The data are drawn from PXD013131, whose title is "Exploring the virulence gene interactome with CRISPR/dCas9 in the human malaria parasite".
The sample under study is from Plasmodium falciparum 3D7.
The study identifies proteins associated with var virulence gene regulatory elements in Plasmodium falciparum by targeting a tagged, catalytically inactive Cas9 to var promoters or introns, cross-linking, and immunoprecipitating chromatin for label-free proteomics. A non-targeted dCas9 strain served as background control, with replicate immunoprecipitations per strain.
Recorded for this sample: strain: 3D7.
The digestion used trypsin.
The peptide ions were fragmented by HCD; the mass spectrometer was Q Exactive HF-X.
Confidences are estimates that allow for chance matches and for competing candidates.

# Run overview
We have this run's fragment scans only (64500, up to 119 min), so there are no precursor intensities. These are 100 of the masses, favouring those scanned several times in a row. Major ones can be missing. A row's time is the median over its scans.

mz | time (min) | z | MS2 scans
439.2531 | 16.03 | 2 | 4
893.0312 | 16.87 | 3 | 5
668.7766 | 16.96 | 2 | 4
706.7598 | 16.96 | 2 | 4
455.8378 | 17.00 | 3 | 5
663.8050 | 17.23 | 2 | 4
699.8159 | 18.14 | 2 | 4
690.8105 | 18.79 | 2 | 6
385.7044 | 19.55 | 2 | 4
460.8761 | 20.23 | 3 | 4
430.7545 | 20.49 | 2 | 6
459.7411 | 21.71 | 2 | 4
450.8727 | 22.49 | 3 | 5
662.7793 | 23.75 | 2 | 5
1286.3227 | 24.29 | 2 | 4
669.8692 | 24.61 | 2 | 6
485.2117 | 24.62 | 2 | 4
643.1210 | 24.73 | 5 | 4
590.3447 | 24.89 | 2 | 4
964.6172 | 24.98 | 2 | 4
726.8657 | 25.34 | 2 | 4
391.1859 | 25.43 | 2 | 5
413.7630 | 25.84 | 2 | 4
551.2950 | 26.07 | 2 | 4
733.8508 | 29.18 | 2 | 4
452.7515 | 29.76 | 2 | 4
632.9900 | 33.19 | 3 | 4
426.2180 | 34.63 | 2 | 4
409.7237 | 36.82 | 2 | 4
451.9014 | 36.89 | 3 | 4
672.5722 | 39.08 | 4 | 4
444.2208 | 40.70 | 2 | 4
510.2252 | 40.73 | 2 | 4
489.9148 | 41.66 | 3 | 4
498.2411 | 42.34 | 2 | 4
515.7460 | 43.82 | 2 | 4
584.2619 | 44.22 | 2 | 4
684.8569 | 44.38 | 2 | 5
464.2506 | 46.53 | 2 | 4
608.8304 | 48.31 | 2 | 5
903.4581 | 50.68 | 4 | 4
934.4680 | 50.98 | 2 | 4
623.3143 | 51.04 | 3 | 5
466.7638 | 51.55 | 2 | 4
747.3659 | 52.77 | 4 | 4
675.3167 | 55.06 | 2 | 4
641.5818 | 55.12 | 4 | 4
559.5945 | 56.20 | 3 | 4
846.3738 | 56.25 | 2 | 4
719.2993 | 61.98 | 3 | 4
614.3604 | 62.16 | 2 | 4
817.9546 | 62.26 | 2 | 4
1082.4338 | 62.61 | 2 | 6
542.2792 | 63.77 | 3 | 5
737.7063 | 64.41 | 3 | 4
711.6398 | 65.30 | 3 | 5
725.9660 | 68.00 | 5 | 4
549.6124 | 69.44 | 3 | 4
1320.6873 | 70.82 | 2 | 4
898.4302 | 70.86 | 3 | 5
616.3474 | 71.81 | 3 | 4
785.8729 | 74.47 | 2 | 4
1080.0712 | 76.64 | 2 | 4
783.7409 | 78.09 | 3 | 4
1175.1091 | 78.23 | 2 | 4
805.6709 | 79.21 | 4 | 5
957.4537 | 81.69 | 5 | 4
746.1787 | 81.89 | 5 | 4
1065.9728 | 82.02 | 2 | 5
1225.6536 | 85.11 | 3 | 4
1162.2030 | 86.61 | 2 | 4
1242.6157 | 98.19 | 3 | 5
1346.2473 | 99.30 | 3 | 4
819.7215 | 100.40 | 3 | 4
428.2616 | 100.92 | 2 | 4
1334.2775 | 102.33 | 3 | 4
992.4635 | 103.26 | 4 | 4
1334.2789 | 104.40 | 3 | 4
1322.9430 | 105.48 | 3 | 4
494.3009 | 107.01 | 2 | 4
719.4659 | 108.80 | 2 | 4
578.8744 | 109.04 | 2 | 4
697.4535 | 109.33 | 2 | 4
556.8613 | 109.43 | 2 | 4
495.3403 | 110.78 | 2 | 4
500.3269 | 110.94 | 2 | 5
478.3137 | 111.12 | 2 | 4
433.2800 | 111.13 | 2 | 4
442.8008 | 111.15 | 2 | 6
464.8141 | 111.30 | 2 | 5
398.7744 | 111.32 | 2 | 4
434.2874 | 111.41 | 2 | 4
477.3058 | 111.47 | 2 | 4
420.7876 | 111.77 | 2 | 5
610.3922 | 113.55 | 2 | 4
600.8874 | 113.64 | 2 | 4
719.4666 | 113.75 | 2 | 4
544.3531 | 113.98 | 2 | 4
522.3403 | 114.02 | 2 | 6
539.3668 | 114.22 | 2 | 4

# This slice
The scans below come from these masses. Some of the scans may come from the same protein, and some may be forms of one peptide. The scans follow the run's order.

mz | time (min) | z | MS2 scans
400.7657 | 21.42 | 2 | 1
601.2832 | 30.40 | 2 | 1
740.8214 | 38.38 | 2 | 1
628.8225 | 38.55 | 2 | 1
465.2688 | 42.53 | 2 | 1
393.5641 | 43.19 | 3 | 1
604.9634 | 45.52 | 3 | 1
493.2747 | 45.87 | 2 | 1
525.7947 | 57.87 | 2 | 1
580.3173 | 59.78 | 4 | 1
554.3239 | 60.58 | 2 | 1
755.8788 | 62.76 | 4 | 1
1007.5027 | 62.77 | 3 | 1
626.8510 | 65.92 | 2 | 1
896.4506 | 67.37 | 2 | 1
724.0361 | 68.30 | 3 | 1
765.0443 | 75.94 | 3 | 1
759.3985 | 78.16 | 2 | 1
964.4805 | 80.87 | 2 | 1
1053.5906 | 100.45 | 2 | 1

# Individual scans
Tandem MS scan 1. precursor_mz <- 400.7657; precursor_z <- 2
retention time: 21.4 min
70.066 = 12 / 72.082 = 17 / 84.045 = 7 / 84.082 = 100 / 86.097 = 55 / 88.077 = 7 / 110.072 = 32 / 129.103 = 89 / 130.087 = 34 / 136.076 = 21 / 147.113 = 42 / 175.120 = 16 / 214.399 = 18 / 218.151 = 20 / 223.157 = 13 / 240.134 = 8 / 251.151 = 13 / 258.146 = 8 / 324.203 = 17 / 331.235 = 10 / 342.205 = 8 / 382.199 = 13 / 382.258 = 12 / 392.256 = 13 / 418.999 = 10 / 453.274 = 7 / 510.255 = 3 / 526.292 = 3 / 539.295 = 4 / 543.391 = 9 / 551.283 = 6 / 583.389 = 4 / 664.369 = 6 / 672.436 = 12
Peptide matches:
#1 KEIVIAK, almost certain, 99%
Source protein: P-type sodium-transporting ATPase4 (ATP4, A0A143ZZK9)
Fragment annotation:
m/z 84.082: imm K-NH3
m/z 129.103: y1-H2O
m/z 86.097: imm L/I
m/z 147.113: y1
m/z 130.087: y1-NH3
m/z 218.151: y2
m/z 72.082: imm V
m/z 392.256: p-NH3^2
m/z 672.436: y6
m/z 331.235: y3
m/z 543.391: y5
m/z 342.205: internal-EIV
m/z 258.146: b2
m/z 240.134: b2-H2O
m/z 453.274: b4-NH3
m/z 84.045: imm E-H2O
m/z 583.389: b5

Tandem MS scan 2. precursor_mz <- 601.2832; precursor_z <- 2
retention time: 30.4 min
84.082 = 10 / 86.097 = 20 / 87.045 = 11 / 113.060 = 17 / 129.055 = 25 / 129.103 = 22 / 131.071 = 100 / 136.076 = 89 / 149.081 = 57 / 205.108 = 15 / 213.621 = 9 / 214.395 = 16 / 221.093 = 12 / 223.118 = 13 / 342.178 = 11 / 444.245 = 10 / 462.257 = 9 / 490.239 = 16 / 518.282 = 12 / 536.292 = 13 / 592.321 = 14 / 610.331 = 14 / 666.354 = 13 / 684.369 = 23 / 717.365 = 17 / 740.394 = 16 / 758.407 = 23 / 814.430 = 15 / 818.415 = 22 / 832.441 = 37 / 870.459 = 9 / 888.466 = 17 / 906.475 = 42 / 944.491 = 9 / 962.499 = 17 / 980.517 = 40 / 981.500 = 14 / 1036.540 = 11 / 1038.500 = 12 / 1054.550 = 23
Peptide matches:
#1 YGYTNINNSR, almost certain, 99%
Source protein: Derlin (PF3D7_1032500, Q8IJ82)
Fragment annotation:
m/z 136.076: imm Y
m/z 818.415: y7
m/z 86.097: imm L/I
m/z 717.365: y6
m/z 490.239: y4
m/z 1038.500: y9
m/z 221.093: b2
m/z 342.178: internal-NIN

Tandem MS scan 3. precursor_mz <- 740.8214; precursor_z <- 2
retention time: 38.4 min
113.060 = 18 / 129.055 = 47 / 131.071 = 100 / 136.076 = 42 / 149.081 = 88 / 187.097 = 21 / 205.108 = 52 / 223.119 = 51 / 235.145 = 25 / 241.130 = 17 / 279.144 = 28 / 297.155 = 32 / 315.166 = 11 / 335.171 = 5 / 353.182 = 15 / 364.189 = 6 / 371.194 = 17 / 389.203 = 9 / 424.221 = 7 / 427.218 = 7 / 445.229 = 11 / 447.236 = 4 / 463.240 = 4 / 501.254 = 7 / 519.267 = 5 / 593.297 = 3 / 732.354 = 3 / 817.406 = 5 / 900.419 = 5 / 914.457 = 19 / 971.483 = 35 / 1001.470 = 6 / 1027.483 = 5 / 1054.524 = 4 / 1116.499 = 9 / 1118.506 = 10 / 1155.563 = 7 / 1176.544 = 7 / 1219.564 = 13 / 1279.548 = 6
Peptide matches:
#1 NSYDTNSFQYNK, highly likely, 90%
Source protein: Uncharacterized protein (PF3D7_0822900, Q8IB63)
Fragment annotation:
m/z 136.076: imm Y
m/z 1116.499: y9
m/z 424.221: y3
m/z 1001.470: y8
m/z 1279.548: y10
m/z 900.419: y7

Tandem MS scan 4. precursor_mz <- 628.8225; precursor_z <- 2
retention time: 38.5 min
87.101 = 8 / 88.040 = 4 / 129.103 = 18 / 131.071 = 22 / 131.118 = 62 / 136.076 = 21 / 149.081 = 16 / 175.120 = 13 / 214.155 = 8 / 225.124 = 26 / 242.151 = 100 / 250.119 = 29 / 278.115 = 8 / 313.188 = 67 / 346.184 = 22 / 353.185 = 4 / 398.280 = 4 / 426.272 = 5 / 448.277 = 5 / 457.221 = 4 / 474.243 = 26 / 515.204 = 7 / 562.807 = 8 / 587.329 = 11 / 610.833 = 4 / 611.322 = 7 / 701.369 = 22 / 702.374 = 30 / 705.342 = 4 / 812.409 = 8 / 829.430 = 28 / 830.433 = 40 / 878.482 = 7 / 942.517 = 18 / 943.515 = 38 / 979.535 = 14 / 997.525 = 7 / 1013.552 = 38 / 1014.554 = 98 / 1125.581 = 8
Peptide matches:
#1 NYTTETVTLSK, highly likely, 90%
Source protein: Vacuolar protein sorting-associated protein 26 (VPS26, Q8I4T1)
Fragment annotation:
m/z 250.119: a2
m/z 136.076: imm Y
m/z 129.103: y1-H2O
m/z 979.535: y9
m/z 1125.581: y10-NH3
m/z 278.115: b2
m/z 878.482: y8
m/z 448.277: y4

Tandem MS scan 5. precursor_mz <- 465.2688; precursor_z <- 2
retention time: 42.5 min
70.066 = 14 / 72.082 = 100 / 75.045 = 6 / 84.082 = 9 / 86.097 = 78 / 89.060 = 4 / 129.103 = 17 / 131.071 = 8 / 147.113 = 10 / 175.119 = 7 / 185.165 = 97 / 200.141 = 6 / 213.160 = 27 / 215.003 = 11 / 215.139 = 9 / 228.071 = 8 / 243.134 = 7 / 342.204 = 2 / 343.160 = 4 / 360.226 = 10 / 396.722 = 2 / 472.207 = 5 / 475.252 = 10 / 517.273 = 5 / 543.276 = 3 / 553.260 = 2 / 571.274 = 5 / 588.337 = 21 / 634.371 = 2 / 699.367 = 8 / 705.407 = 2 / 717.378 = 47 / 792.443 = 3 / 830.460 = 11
Peptide matches:
#1 VLEQLAEK, more likely than not, 65%
Source protein: RIFIN (rif, Q2XRG2), if the peptide is right
Fragment annotation:
m/z 72.082: imm V
m/z 185.165: a2
m/z 86.097: imm L/I
m/z 717.378: y6
m/z 213.160: b2
m/z 588.337: y5
m/z 129.103: y1-H2O
m/z 830.460: y7
m/z 147.113: y1
m/z 215.139: internal-LE-CO
m/z 84.082: imm K-NH3
m/z 699.367: y6-H2O
m/z 243.134: internal-LE
m/z 342.204: b3

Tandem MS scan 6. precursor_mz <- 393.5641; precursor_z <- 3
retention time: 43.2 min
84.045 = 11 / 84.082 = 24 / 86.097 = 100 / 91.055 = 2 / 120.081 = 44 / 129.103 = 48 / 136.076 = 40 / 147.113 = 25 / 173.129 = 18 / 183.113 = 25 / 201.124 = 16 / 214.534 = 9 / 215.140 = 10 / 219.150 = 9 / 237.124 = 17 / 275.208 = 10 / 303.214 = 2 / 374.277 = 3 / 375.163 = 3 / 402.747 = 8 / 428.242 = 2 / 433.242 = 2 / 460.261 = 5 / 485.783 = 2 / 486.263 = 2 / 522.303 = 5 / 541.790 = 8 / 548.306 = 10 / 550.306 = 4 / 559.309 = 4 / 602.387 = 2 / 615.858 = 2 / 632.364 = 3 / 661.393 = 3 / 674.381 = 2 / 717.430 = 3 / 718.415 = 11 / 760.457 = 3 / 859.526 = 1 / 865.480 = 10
Peptide matches:
#1 LTVFGIGSEKK, almost certain, 99%
Source protein: Uncharacterized protein (PF3D7_1135400, Q8II11)
Fragment annotation:
m/z 86.097: imm L/I
m/z 129.103: y1-H2O
m/z 120.081: imm F
m/z 147.113: y1
m/z 183.113: internal-TV-H2O
m/z 84.082: imm K-NH3
m/z 173.129: internal-TV-CO
m/z 201.124: internal-TV
m/z 84.045: imm E-H2O
m/z 718.415: y7
m/z 865.480: y8
m/z 215.140: b2
m/z 275.208: y2
m/z 548.306: y5
m/z 661.393: y6
m/z 433.242: y8^2

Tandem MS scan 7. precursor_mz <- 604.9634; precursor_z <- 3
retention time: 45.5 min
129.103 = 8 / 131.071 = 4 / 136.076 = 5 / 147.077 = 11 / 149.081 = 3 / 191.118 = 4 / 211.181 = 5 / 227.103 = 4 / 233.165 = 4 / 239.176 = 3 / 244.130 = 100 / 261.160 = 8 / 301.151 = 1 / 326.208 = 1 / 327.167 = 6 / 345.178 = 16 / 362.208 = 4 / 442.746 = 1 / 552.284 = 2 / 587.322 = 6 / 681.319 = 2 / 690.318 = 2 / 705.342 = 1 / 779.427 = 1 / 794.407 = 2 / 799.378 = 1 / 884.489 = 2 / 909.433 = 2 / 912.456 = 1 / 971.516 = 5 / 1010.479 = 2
Peptide matches:
#1 FADNKNITDIENYQK, highly likely, 90%
Source protein: Elongation factor Tu, putative (PF3D7_0931000, Q8I2K5)
Fragment annotation:
m/z 129.103: y1-H2O
m/z 136.076: imm Y
m/z 191.118: a2
m/z 909.433: y7
m/z 681.319: y5
m/z 690.318: b6
m/z 1010.479: y8
m/z 794.407: y6
m/z 552.284: y4

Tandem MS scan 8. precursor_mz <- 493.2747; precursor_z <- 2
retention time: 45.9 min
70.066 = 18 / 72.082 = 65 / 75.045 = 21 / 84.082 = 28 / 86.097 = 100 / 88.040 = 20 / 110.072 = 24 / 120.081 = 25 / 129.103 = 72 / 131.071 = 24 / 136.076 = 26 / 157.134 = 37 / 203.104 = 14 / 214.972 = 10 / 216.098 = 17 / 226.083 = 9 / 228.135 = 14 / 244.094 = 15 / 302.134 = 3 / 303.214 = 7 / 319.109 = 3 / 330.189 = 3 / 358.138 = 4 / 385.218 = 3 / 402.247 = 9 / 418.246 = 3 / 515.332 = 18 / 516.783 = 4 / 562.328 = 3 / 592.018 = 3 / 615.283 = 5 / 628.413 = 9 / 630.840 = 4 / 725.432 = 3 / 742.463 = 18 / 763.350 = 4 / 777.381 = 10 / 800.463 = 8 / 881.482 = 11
Peptide matches:
#1 NENILNIR, almost certain, 99%
Source protein: Glutaminyl-peptide cyclotransferase, putative (PF3D7_1446900, A0A144A3U7)
Fragment annotation:
m/z 86.097: imm L/I
m/z 742.463: y6
m/z 515.332: y4
m/z 216.098: a2
m/z 244.094: b2
m/z 226.083: b2-H2O
m/z 628.413: y5
m/z 402.247: y3
m/z 358.138: b3
m/z 725.432: y6-NH3
m/z 385.218: y3-NH3

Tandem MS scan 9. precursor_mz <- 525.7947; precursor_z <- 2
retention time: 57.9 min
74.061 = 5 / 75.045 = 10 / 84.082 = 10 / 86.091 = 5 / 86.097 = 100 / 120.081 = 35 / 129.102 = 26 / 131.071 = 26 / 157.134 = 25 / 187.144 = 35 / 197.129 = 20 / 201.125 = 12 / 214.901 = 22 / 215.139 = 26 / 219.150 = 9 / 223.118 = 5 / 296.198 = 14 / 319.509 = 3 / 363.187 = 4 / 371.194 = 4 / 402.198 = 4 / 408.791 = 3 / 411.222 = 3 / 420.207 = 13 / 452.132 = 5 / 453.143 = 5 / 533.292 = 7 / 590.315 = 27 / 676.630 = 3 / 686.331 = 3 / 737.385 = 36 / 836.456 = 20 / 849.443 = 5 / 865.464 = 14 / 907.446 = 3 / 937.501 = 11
Against scan 6, the neutral mass is about 128.10 Da lighter. The peaks in common include that scan's b2. Moved by the same mass: that scan's y5 to 420.207 (y4 here), y6 to 533.292 (y5 here), y7 to 590.315 (y6 here), y8 to 737.385 (y7 here).
Peptide matches:
#1 LTVFGIGSEK, almost certain, 99%
Source protein: Uncharacterized protein (PF3D7_1135400, Q8II11)
Fragment annotation:
m/z 86.097: imm L/I
m/z 737.385: y7
m/z 120.081: imm F
m/z 187.144: a2
m/z 590.315: y6
m/z 129.102: y1-H2O
m/z 215.139: b2
m/z 197.129: b2-H2O
m/z 836.456: y8
m/z 296.198: b3-H2O
m/z 420.207: y4
m/z 201.125: internal-TV
m/z 937.501: y9
m/z 84.082: imm K-NH3
m/z 533.292: y5
m/z 74.061: imm T
m/z 402.198: y4-H2O
m/z 363.187: y3

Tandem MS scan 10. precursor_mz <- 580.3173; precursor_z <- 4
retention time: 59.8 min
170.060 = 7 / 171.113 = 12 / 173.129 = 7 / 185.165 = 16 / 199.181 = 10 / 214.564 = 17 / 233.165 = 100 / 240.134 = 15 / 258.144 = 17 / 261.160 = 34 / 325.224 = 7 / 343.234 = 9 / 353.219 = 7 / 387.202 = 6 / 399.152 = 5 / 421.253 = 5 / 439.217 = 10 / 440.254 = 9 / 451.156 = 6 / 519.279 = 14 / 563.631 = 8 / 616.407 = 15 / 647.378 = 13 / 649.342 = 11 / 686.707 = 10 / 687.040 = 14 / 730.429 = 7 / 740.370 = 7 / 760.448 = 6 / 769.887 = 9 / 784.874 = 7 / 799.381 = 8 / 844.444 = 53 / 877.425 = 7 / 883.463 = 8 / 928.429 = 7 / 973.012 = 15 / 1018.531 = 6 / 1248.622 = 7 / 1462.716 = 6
Peptide matches:
#1 IFIGSIPKDVTEEELKTEAAK, highly likely, 90%
Source protein: RNA-binding protein, putative (PF3D7_0823200, Q8IB66)
Fragment annotation:
m/z 233.165: a2
m/z 844.444: y15^2
m/z 261.160: b2
m/z 258.144: internal-IGS
m/z 240.134: internal-IGS-H2O
m/z 973.012: y18^2
m/z 687.040: y19^3 M+1
m/z 519.279: y5
m/z 647.378: y6
m/z 171.113: internal-IG
m/z 686.707: y19^3
m/z 343.234: internal-LKT
m/z 440.254: internal-PKDV
m/z 325.224: internal-LKT-H2O
m/z 1248.622: y11
m/z 1018.531: y9
m/z 760.448: y7
m/z 1462.716: y13

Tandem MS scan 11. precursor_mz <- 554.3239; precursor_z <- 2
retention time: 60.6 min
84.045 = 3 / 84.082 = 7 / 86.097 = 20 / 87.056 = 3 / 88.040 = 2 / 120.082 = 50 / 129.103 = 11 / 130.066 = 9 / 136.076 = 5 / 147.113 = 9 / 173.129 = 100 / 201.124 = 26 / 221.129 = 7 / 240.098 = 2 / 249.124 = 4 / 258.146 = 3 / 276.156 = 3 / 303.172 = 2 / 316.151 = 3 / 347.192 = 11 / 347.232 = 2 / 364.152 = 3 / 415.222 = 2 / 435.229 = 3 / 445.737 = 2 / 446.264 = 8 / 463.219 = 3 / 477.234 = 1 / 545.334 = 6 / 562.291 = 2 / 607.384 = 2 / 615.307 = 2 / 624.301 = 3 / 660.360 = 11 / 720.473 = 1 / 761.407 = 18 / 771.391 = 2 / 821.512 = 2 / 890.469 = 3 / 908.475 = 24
Peptide matches:
#1 ASQTIFLSLK, highly likely, 85%
Source protein: Insulinase, putative (PF3D7_1118300, Q8III5)
Fragment annotation:
m/z 120.082: imm F
m/z 86.097: imm L/I
m/z 761.407: b7
m/z 129.103: y1-H2O
m/z 147.113: y1
m/z 84.082: imm K-NH3
m/z 84.045: imm Q-NH3
m/z 821.512: y7
m/z 607.384: y5
m/z 347.232: y3
m/z 720.473: y6

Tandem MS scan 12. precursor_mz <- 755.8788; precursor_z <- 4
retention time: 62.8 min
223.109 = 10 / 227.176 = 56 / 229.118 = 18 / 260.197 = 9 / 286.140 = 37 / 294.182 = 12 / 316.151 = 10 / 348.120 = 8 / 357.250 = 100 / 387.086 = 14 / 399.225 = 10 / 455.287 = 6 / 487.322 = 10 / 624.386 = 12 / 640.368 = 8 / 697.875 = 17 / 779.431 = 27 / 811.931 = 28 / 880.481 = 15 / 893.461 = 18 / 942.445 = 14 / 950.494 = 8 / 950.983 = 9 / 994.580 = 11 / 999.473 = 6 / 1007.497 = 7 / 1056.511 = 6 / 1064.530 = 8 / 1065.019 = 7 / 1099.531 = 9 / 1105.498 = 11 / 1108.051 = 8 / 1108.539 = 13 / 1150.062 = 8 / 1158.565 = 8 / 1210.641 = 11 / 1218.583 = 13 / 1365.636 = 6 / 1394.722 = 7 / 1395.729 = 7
Peptide matches:
#1 LLLDSYTSNNNYEVDENNKGIHNLLK, almost certain, 99%
Source protein: Uncharacterized protein (PF3D7_1135400, Q8II11)
Fragment annotation:
m/z 227.176: b2
m/z 811.931: y14^2
m/z 229.118: internal-LD
m/z 893.461: b8
m/z 697.875: y12^2
m/z 1218.583: b11-NH3
m/z 624.386: y5
m/z 1105.498: b19-NH3^2
m/z 316.151: internal-LDS
m/z 487.322: y4
m/z 260.197: y2
m/z 1099.531: y19-NH3^2
m/z 640.368: y11^2
m/z 1150.062: y20-NH3^2
m/z 1158.565: y20^2
m/z 1064.530: y18^2
m/z 1108.051: y19^2
m/z 950.494: y16^2
m/z 1395.729: y12 M+1
m/z 1394.722: y12
m/z 1007.497: b9
m/z 455.287: b4

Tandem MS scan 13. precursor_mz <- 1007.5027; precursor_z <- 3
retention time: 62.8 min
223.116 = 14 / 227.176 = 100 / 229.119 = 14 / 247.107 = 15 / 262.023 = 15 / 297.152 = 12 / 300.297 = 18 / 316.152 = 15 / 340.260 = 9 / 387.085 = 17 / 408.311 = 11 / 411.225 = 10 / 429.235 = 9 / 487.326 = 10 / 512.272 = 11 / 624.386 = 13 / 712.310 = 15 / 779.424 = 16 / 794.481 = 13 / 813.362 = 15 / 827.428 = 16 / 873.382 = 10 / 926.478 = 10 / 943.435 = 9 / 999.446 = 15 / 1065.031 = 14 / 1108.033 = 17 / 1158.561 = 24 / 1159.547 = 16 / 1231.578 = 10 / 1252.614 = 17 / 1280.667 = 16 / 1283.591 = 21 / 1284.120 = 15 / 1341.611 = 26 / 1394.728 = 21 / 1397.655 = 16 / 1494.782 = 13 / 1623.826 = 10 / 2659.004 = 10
Same neutral mass as scan 12, at another charge and at about the same time. Recurring here: that scan's b2, y4, y5, y12, y19^2 and y20^2.
Peptide matches:
#1 LLLDSYTSNNNYEVDENNKGIHNLLK, highly likely, 90%
Source protein: Uncharacterized protein (PF3D7_1135400, Q8II11)
Fragment annotation:
m/z 227.176: b2
m/z 1158.561: y20^2
m/z 1394.728: y12
m/z 1283.591: y22^2
m/z 1108.033: y19^2
m/z 1397.655: y24^2
m/z 794.481: y7
m/z 624.386: y5
m/z 487.326: y4
m/z 1231.578: y21-NH3^2
m/z 429.235: internal-LLDS
m/z 340.260: b3

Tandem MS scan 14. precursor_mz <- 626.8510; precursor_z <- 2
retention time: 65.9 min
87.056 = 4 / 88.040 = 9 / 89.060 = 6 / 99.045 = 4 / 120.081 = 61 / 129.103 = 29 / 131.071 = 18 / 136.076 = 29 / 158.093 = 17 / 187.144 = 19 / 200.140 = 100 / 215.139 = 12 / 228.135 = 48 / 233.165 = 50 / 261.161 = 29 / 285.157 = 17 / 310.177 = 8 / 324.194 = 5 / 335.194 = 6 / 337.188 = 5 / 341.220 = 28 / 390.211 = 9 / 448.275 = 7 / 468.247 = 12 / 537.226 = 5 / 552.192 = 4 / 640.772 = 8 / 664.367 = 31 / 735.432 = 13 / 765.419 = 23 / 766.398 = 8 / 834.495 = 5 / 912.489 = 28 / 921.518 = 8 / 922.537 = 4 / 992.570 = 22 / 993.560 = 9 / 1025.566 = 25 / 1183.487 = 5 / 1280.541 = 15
Peptide matches:
#1 NLLFTPVSAYK, almost certain, 99%
Source protein: Elongation factor Tu, putative (PF3D7_0931000, Q8I2K5)
Fragment annotation:
m/z 200.140: a2
m/z 120.081: imm F
m/z 233.165: internal-LF-CO
m/z 228.135: b2
m/z 664.367: y6
m/z 261.161: internal-LF
m/z 129.103: y1-H2O
m/z 136.076: imm Y
m/z 912.489: y8
m/z 341.220: b3
m/z 1025.566: y9
m/z 765.419: y7
m/z 468.247: y4
m/z 310.177: y2
m/z 324.194: b3-NH3
m/z 87.056: a1

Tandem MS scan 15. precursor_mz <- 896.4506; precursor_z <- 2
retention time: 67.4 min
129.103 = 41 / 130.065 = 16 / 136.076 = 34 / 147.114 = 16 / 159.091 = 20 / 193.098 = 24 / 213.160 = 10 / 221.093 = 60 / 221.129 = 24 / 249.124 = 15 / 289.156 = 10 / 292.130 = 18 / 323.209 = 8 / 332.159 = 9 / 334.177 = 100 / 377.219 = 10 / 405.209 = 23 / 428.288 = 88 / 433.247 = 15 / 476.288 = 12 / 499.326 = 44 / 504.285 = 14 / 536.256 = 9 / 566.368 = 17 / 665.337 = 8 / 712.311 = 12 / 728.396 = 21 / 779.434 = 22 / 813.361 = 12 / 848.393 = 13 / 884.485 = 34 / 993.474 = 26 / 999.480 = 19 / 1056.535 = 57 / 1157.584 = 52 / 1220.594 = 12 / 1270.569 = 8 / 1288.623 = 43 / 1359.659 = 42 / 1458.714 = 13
Peptide matches:
#1 GYLVAMTGDGVNDAPALK, almost certain, 99%
Source protein: P-type sodium-transporting ATPase4 (ATP4, A0A143ZZK9)
Fragment annotation:
m/z 334.177: b3
m/z 428.288: y4
m/z 221.093: b2
m/z 1056.535: y11
m/z 1157.584: y12
m/z 499.326: y5
m/z 1288.623: y13
m/z 1359.659: y14
m/z 129.103: y1-H2O
m/z 884.485: y9
m/z 136.076: imm Y
m/z 193.098: a2
m/z 728.396: y7
m/z 147.114: y1
m/z 433.247: b4
m/z 504.285: b5
m/z 476.288: a5
m/z 213.160: internal-LV

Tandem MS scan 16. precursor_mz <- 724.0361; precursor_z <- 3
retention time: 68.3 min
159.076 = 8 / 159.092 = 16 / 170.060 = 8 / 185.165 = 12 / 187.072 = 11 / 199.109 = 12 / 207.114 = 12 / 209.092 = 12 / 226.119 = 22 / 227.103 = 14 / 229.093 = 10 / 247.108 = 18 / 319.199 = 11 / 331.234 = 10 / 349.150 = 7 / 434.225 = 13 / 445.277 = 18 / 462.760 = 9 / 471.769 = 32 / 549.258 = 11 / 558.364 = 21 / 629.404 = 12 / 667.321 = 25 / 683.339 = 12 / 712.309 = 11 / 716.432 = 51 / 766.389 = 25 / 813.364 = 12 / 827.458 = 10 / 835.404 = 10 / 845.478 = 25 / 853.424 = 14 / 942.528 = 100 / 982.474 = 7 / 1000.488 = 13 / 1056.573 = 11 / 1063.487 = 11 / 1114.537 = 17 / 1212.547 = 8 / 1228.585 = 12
Peptide matches:
#1 NKGYGFVSFNNPESALNAIK, almost certain, 99%
Source protein: RNA-binding protein, putative (PF3D7_0823200, Q8IB66)
Fragment annotation:
m/z 942.528: y9
m/z 716.432: y7
m/z 471.769: y9^2
m/z 766.389: b7
m/z 667.321: b6
m/z 845.478: y8
m/z 226.119: b2-NH3
m/z 558.364: y5
m/z 445.277: y4
m/z 1114.537: b10
m/z 853.424: b8
m/z 227.103: internal-PE
m/z 1000.488: b9
m/z 1228.585: b11
m/z 199.109: internal-PE-CO
m/z 629.404: y6
m/z 209.092: internal-PE-H2O
m/z 549.258: b10-NH3^2
m/z 1056.573: y10
m/z 331.234: y3
m/z 229.093: internal-NN
m/z 827.458: y8-H2O
m/z 835.404: b8-H2O
m/z 462.760: y9-H2O^2
m/z 159.076: internal-SA
m/z 982.474: b9-H2O
m/z 349.150: internal-SFN

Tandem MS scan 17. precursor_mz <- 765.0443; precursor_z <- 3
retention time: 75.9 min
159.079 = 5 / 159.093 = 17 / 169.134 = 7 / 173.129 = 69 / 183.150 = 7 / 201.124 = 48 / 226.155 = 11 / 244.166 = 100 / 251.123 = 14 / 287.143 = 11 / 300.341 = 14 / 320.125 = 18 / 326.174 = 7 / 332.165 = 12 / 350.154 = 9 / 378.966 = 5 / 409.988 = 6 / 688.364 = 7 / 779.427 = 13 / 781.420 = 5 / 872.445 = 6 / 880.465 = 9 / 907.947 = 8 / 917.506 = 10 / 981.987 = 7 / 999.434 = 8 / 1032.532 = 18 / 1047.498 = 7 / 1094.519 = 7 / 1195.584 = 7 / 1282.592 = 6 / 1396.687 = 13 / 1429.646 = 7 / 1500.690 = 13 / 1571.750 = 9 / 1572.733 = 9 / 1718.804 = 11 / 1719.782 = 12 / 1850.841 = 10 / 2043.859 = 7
Peptide matches:
#1 SLMFAAYLNSYDTTLSRDPK, highly likely, 90%
Source protein: P-type sodium-transporting ATPase4 (ATP4, A0A143ZZK9)
Fragment annotation:
m/z 244.166: y2
m/z 173.129: a2
m/z 201.124: b2
m/z 1032.532: y9
m/z 1396.687: y12
m/z 332.165: b3
m/z 226.155: y2-H2O
m/z 917.506: y8
m/z 350.154: internal-MFA
m/z 907.947: y16^2
m/z 1195.584: y10
m/z 872.445: y15^2

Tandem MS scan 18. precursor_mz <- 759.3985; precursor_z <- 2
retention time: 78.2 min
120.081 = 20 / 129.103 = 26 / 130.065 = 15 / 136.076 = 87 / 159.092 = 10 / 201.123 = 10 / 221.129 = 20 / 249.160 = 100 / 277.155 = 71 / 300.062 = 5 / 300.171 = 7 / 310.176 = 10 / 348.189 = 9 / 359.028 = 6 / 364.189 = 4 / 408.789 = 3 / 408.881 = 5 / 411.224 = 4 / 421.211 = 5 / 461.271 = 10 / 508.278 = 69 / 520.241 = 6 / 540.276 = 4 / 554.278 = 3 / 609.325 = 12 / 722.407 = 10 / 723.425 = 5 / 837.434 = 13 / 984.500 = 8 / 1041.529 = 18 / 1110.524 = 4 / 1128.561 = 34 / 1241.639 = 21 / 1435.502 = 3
Peptide matches:
#1 LYLSGFDLTPTYK, almost certain, 99%
Source protein: Vacuolar protein sorting-associated protein 26 (VPS26, Q8I4T1)
Fragment annotation:
m/z 249.160: a2
m/z 136.076: imm Y
m/z 277.155: b2
m/z 508.278: y4
m/z 1128.561: y10
m/z 129.103: y1-H2O
m/z 1241.639: y11
m/z 120.081: imm F
m/z 1041.529: y9
m/z 837.434: y7
m/z 609.325: y5
m/z 722.407: y6
m/z 310.176: y2
m/z 201.123: internal-LS
m/z 984.500: y8
m/z 421.211: internal-YLSG
m/z 411.224: y3
m/z 364.189: internal-YLS

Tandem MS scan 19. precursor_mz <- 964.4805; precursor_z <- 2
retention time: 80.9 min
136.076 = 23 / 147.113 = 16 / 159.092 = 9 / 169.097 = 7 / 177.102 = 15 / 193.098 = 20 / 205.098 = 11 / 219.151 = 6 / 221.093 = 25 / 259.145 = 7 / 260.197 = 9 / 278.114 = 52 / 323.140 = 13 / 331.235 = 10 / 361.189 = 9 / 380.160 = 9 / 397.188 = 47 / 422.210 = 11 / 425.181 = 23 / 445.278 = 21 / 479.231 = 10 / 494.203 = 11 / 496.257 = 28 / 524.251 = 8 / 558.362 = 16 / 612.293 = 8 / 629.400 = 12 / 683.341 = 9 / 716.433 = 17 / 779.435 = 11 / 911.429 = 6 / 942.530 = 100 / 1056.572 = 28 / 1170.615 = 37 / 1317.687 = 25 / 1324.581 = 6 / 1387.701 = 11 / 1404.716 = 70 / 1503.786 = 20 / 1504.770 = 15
Relative to scan 16, this peptide measures about 242.14 Da lighter. The peaks in common include that scan's y3, y4, y5, y6, y7, y9 and y10. Shifted by that mass: that scan's b6 to 425.181 (b4 here), b7 to 524.251 (b5 here).
Peptide matches:
#1 GYGFVSFNNPESALNAIK, almost certain, 99%
Source protein: RNA-binding protein, putative (PF3D7_0823200, Q8IB66)
Fragment annotation:
m/z 942.530: y9
m/z 1404.716: y13
m/z 278.114: b3
m/z 397.188: a4
m/z 1170.615: y11
m/z 1056.572: y10
m/z 496.257: a5
m/z 221.093: b2
m/z 1317.687: y12
m/z 136.076: imm Y
m/z 425.181: b4
m/z 445.278: y4
m/z 193.098: a2
m/z 1503.786: y14
m/z 716.433: y7
m/z 558.362: y5
m/z 147.113: y1
m/z 177.102: internal-GF-CO
m/z 629.400: y6
m/z 1387.701: y13-NH3
m/z 205.098: internal-GF
m/z 331.235: y3
m/z 260.197: y2
m/z 524.251: b5

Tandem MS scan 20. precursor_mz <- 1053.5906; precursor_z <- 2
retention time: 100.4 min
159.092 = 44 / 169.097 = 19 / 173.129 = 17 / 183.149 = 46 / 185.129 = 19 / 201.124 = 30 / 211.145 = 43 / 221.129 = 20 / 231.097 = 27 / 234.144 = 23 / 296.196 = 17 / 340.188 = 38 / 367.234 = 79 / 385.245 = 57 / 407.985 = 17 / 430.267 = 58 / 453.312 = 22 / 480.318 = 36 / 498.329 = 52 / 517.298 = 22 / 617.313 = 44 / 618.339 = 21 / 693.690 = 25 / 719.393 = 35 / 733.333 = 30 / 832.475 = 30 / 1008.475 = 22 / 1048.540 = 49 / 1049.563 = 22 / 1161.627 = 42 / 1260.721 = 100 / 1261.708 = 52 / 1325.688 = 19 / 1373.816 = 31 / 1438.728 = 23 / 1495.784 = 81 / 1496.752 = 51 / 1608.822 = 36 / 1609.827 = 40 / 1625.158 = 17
Peptide matches:
#1 LAISLLGNYLTDLTTSPVSK, almost certain, 99%
Source protein: Insulinase, putative (PF3D7_1118300, Q8III5)
Fragment annotation:
m/z 1495.784: y14
m/z 367.234: b4-H2O
m/z 430.267: y4
m/z 385.245: b4
m/z 498.329: b5
m/z 1048.540: y10
m/z 1161.627: y11
m/z 1609.827: y15 M+1
m/z 1608.822: y15
m/z 480.318: b5-H2O
m/z 719.393: y7
m/z 832.475: y8
m/z 201.124: internal-IS
m/z 234.144: y2
m/z 1438.728: y13
m/z 517.298: y5
m/z 618.339: y6
m/z 185.129: b2
m/z 173.129: internal-IS-CO

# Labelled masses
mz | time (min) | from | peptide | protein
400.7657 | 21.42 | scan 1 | KEIVIAK | ATP4
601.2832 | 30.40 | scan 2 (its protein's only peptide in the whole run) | YGYTNINNSR | Derlin (Q8IJ82) (rests on one peptide)
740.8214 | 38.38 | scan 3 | NSYDTNSFQYNK | Uncharacterized protein (Q8IB63)
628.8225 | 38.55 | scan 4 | NYTTETVTLSK | VPS26
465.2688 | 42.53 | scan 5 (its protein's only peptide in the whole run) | VLEQLAEK (uncertain) | rif, if the peptide is right (rests on one peptide)
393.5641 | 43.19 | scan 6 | LTVFGIGSEKK | Uncharacterized protein (Q8II11)
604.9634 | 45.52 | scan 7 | FADNKNITDIENYQK | Elongation factor Tu, putative (Q8I2K5)
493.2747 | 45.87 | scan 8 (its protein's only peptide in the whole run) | NENILNIR | Glutaminyl-peptide cyclotransferase, putative (A0A144A3U7) (rests on one peptide)
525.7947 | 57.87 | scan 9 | LTVFGIGSEK | Uncharacterized protein (Q8II11)
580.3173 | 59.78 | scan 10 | IFIGSIPKDVTEEELKTEAAK | RNA-binding protein, putative (Q8IB66)
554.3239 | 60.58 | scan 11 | ASQTIFLSLK | Insulinase, putative (Q8III5)
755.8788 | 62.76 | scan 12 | LLLDSYTSNNNYEVDENNKGIHNLLK | Uncharacterized protein (Q8II11)
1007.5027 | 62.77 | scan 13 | LLLDSYTSNNNYEVDENNKGIHNLLK | Uncharacterized protein (Q8II11)
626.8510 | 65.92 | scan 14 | NLLFTPVSAYK | Elongation factor Tu, putative (Q8I2K5)
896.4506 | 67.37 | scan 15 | GYLVAMTGDGVNDAPALK | ATP4
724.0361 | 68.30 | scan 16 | NKGYGFVSFNNPESALNAIK | RNA-binding protein, putative (Q8IB66)
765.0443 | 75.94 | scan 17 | SLMFAAYLNSYDTTLSRDPK | ATP4
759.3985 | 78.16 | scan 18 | LYLSGFDLTPTYK | VPS26
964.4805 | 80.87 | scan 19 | GYGFVSFNNPESALNAIK | RNA-binding protein, putative (Q8IB66)
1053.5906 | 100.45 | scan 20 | LAISLLGNYLTDLTTSPVSK | Insulinase, putative (Q8III5)

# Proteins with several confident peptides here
- Scans 1, 15 and 17: 3 peptides of P-type sodium-transporting ATPase4 (ATP4, A0A143ZZK9). These scans cover residues 512-518, 546-565 and 857-874 of its 1264 residues.
- Scans 4 and 18: 2 peptides of Vacuolar protein sorting-associated protein 26 (VPS26, Q8I4T1). These scans cover residues 219-229 and 247-259 of its 297 residues.
- Scans 6, 9, 12 and 13: 3 peptides of Uncharacterized protein (PF3D7_1135400, Q8II11). These scans cover residues 122-132 and 148-173 of its 245 residues.
- Scans 7 and 14: 2 peptides of Elongation factor Tu, putative (PF3D7_0931000, Q8I2K5). These scans cover residues 399-409 and 802-816 of its 911 residues.
- Scans 10, 16 and 19: 3 peptides of RNA-binding protein, putative (PF3D7_0823200, Q8IB66). These scans cover residues 9-29 and 189-208 of its 286 residues.
- Scans 11 and 20: 2 peptides of Insulinase, putative (PF3D7_1118300, Q8III5). These scans cover residues 346-365 and 1277-1286 of its 1488 residues.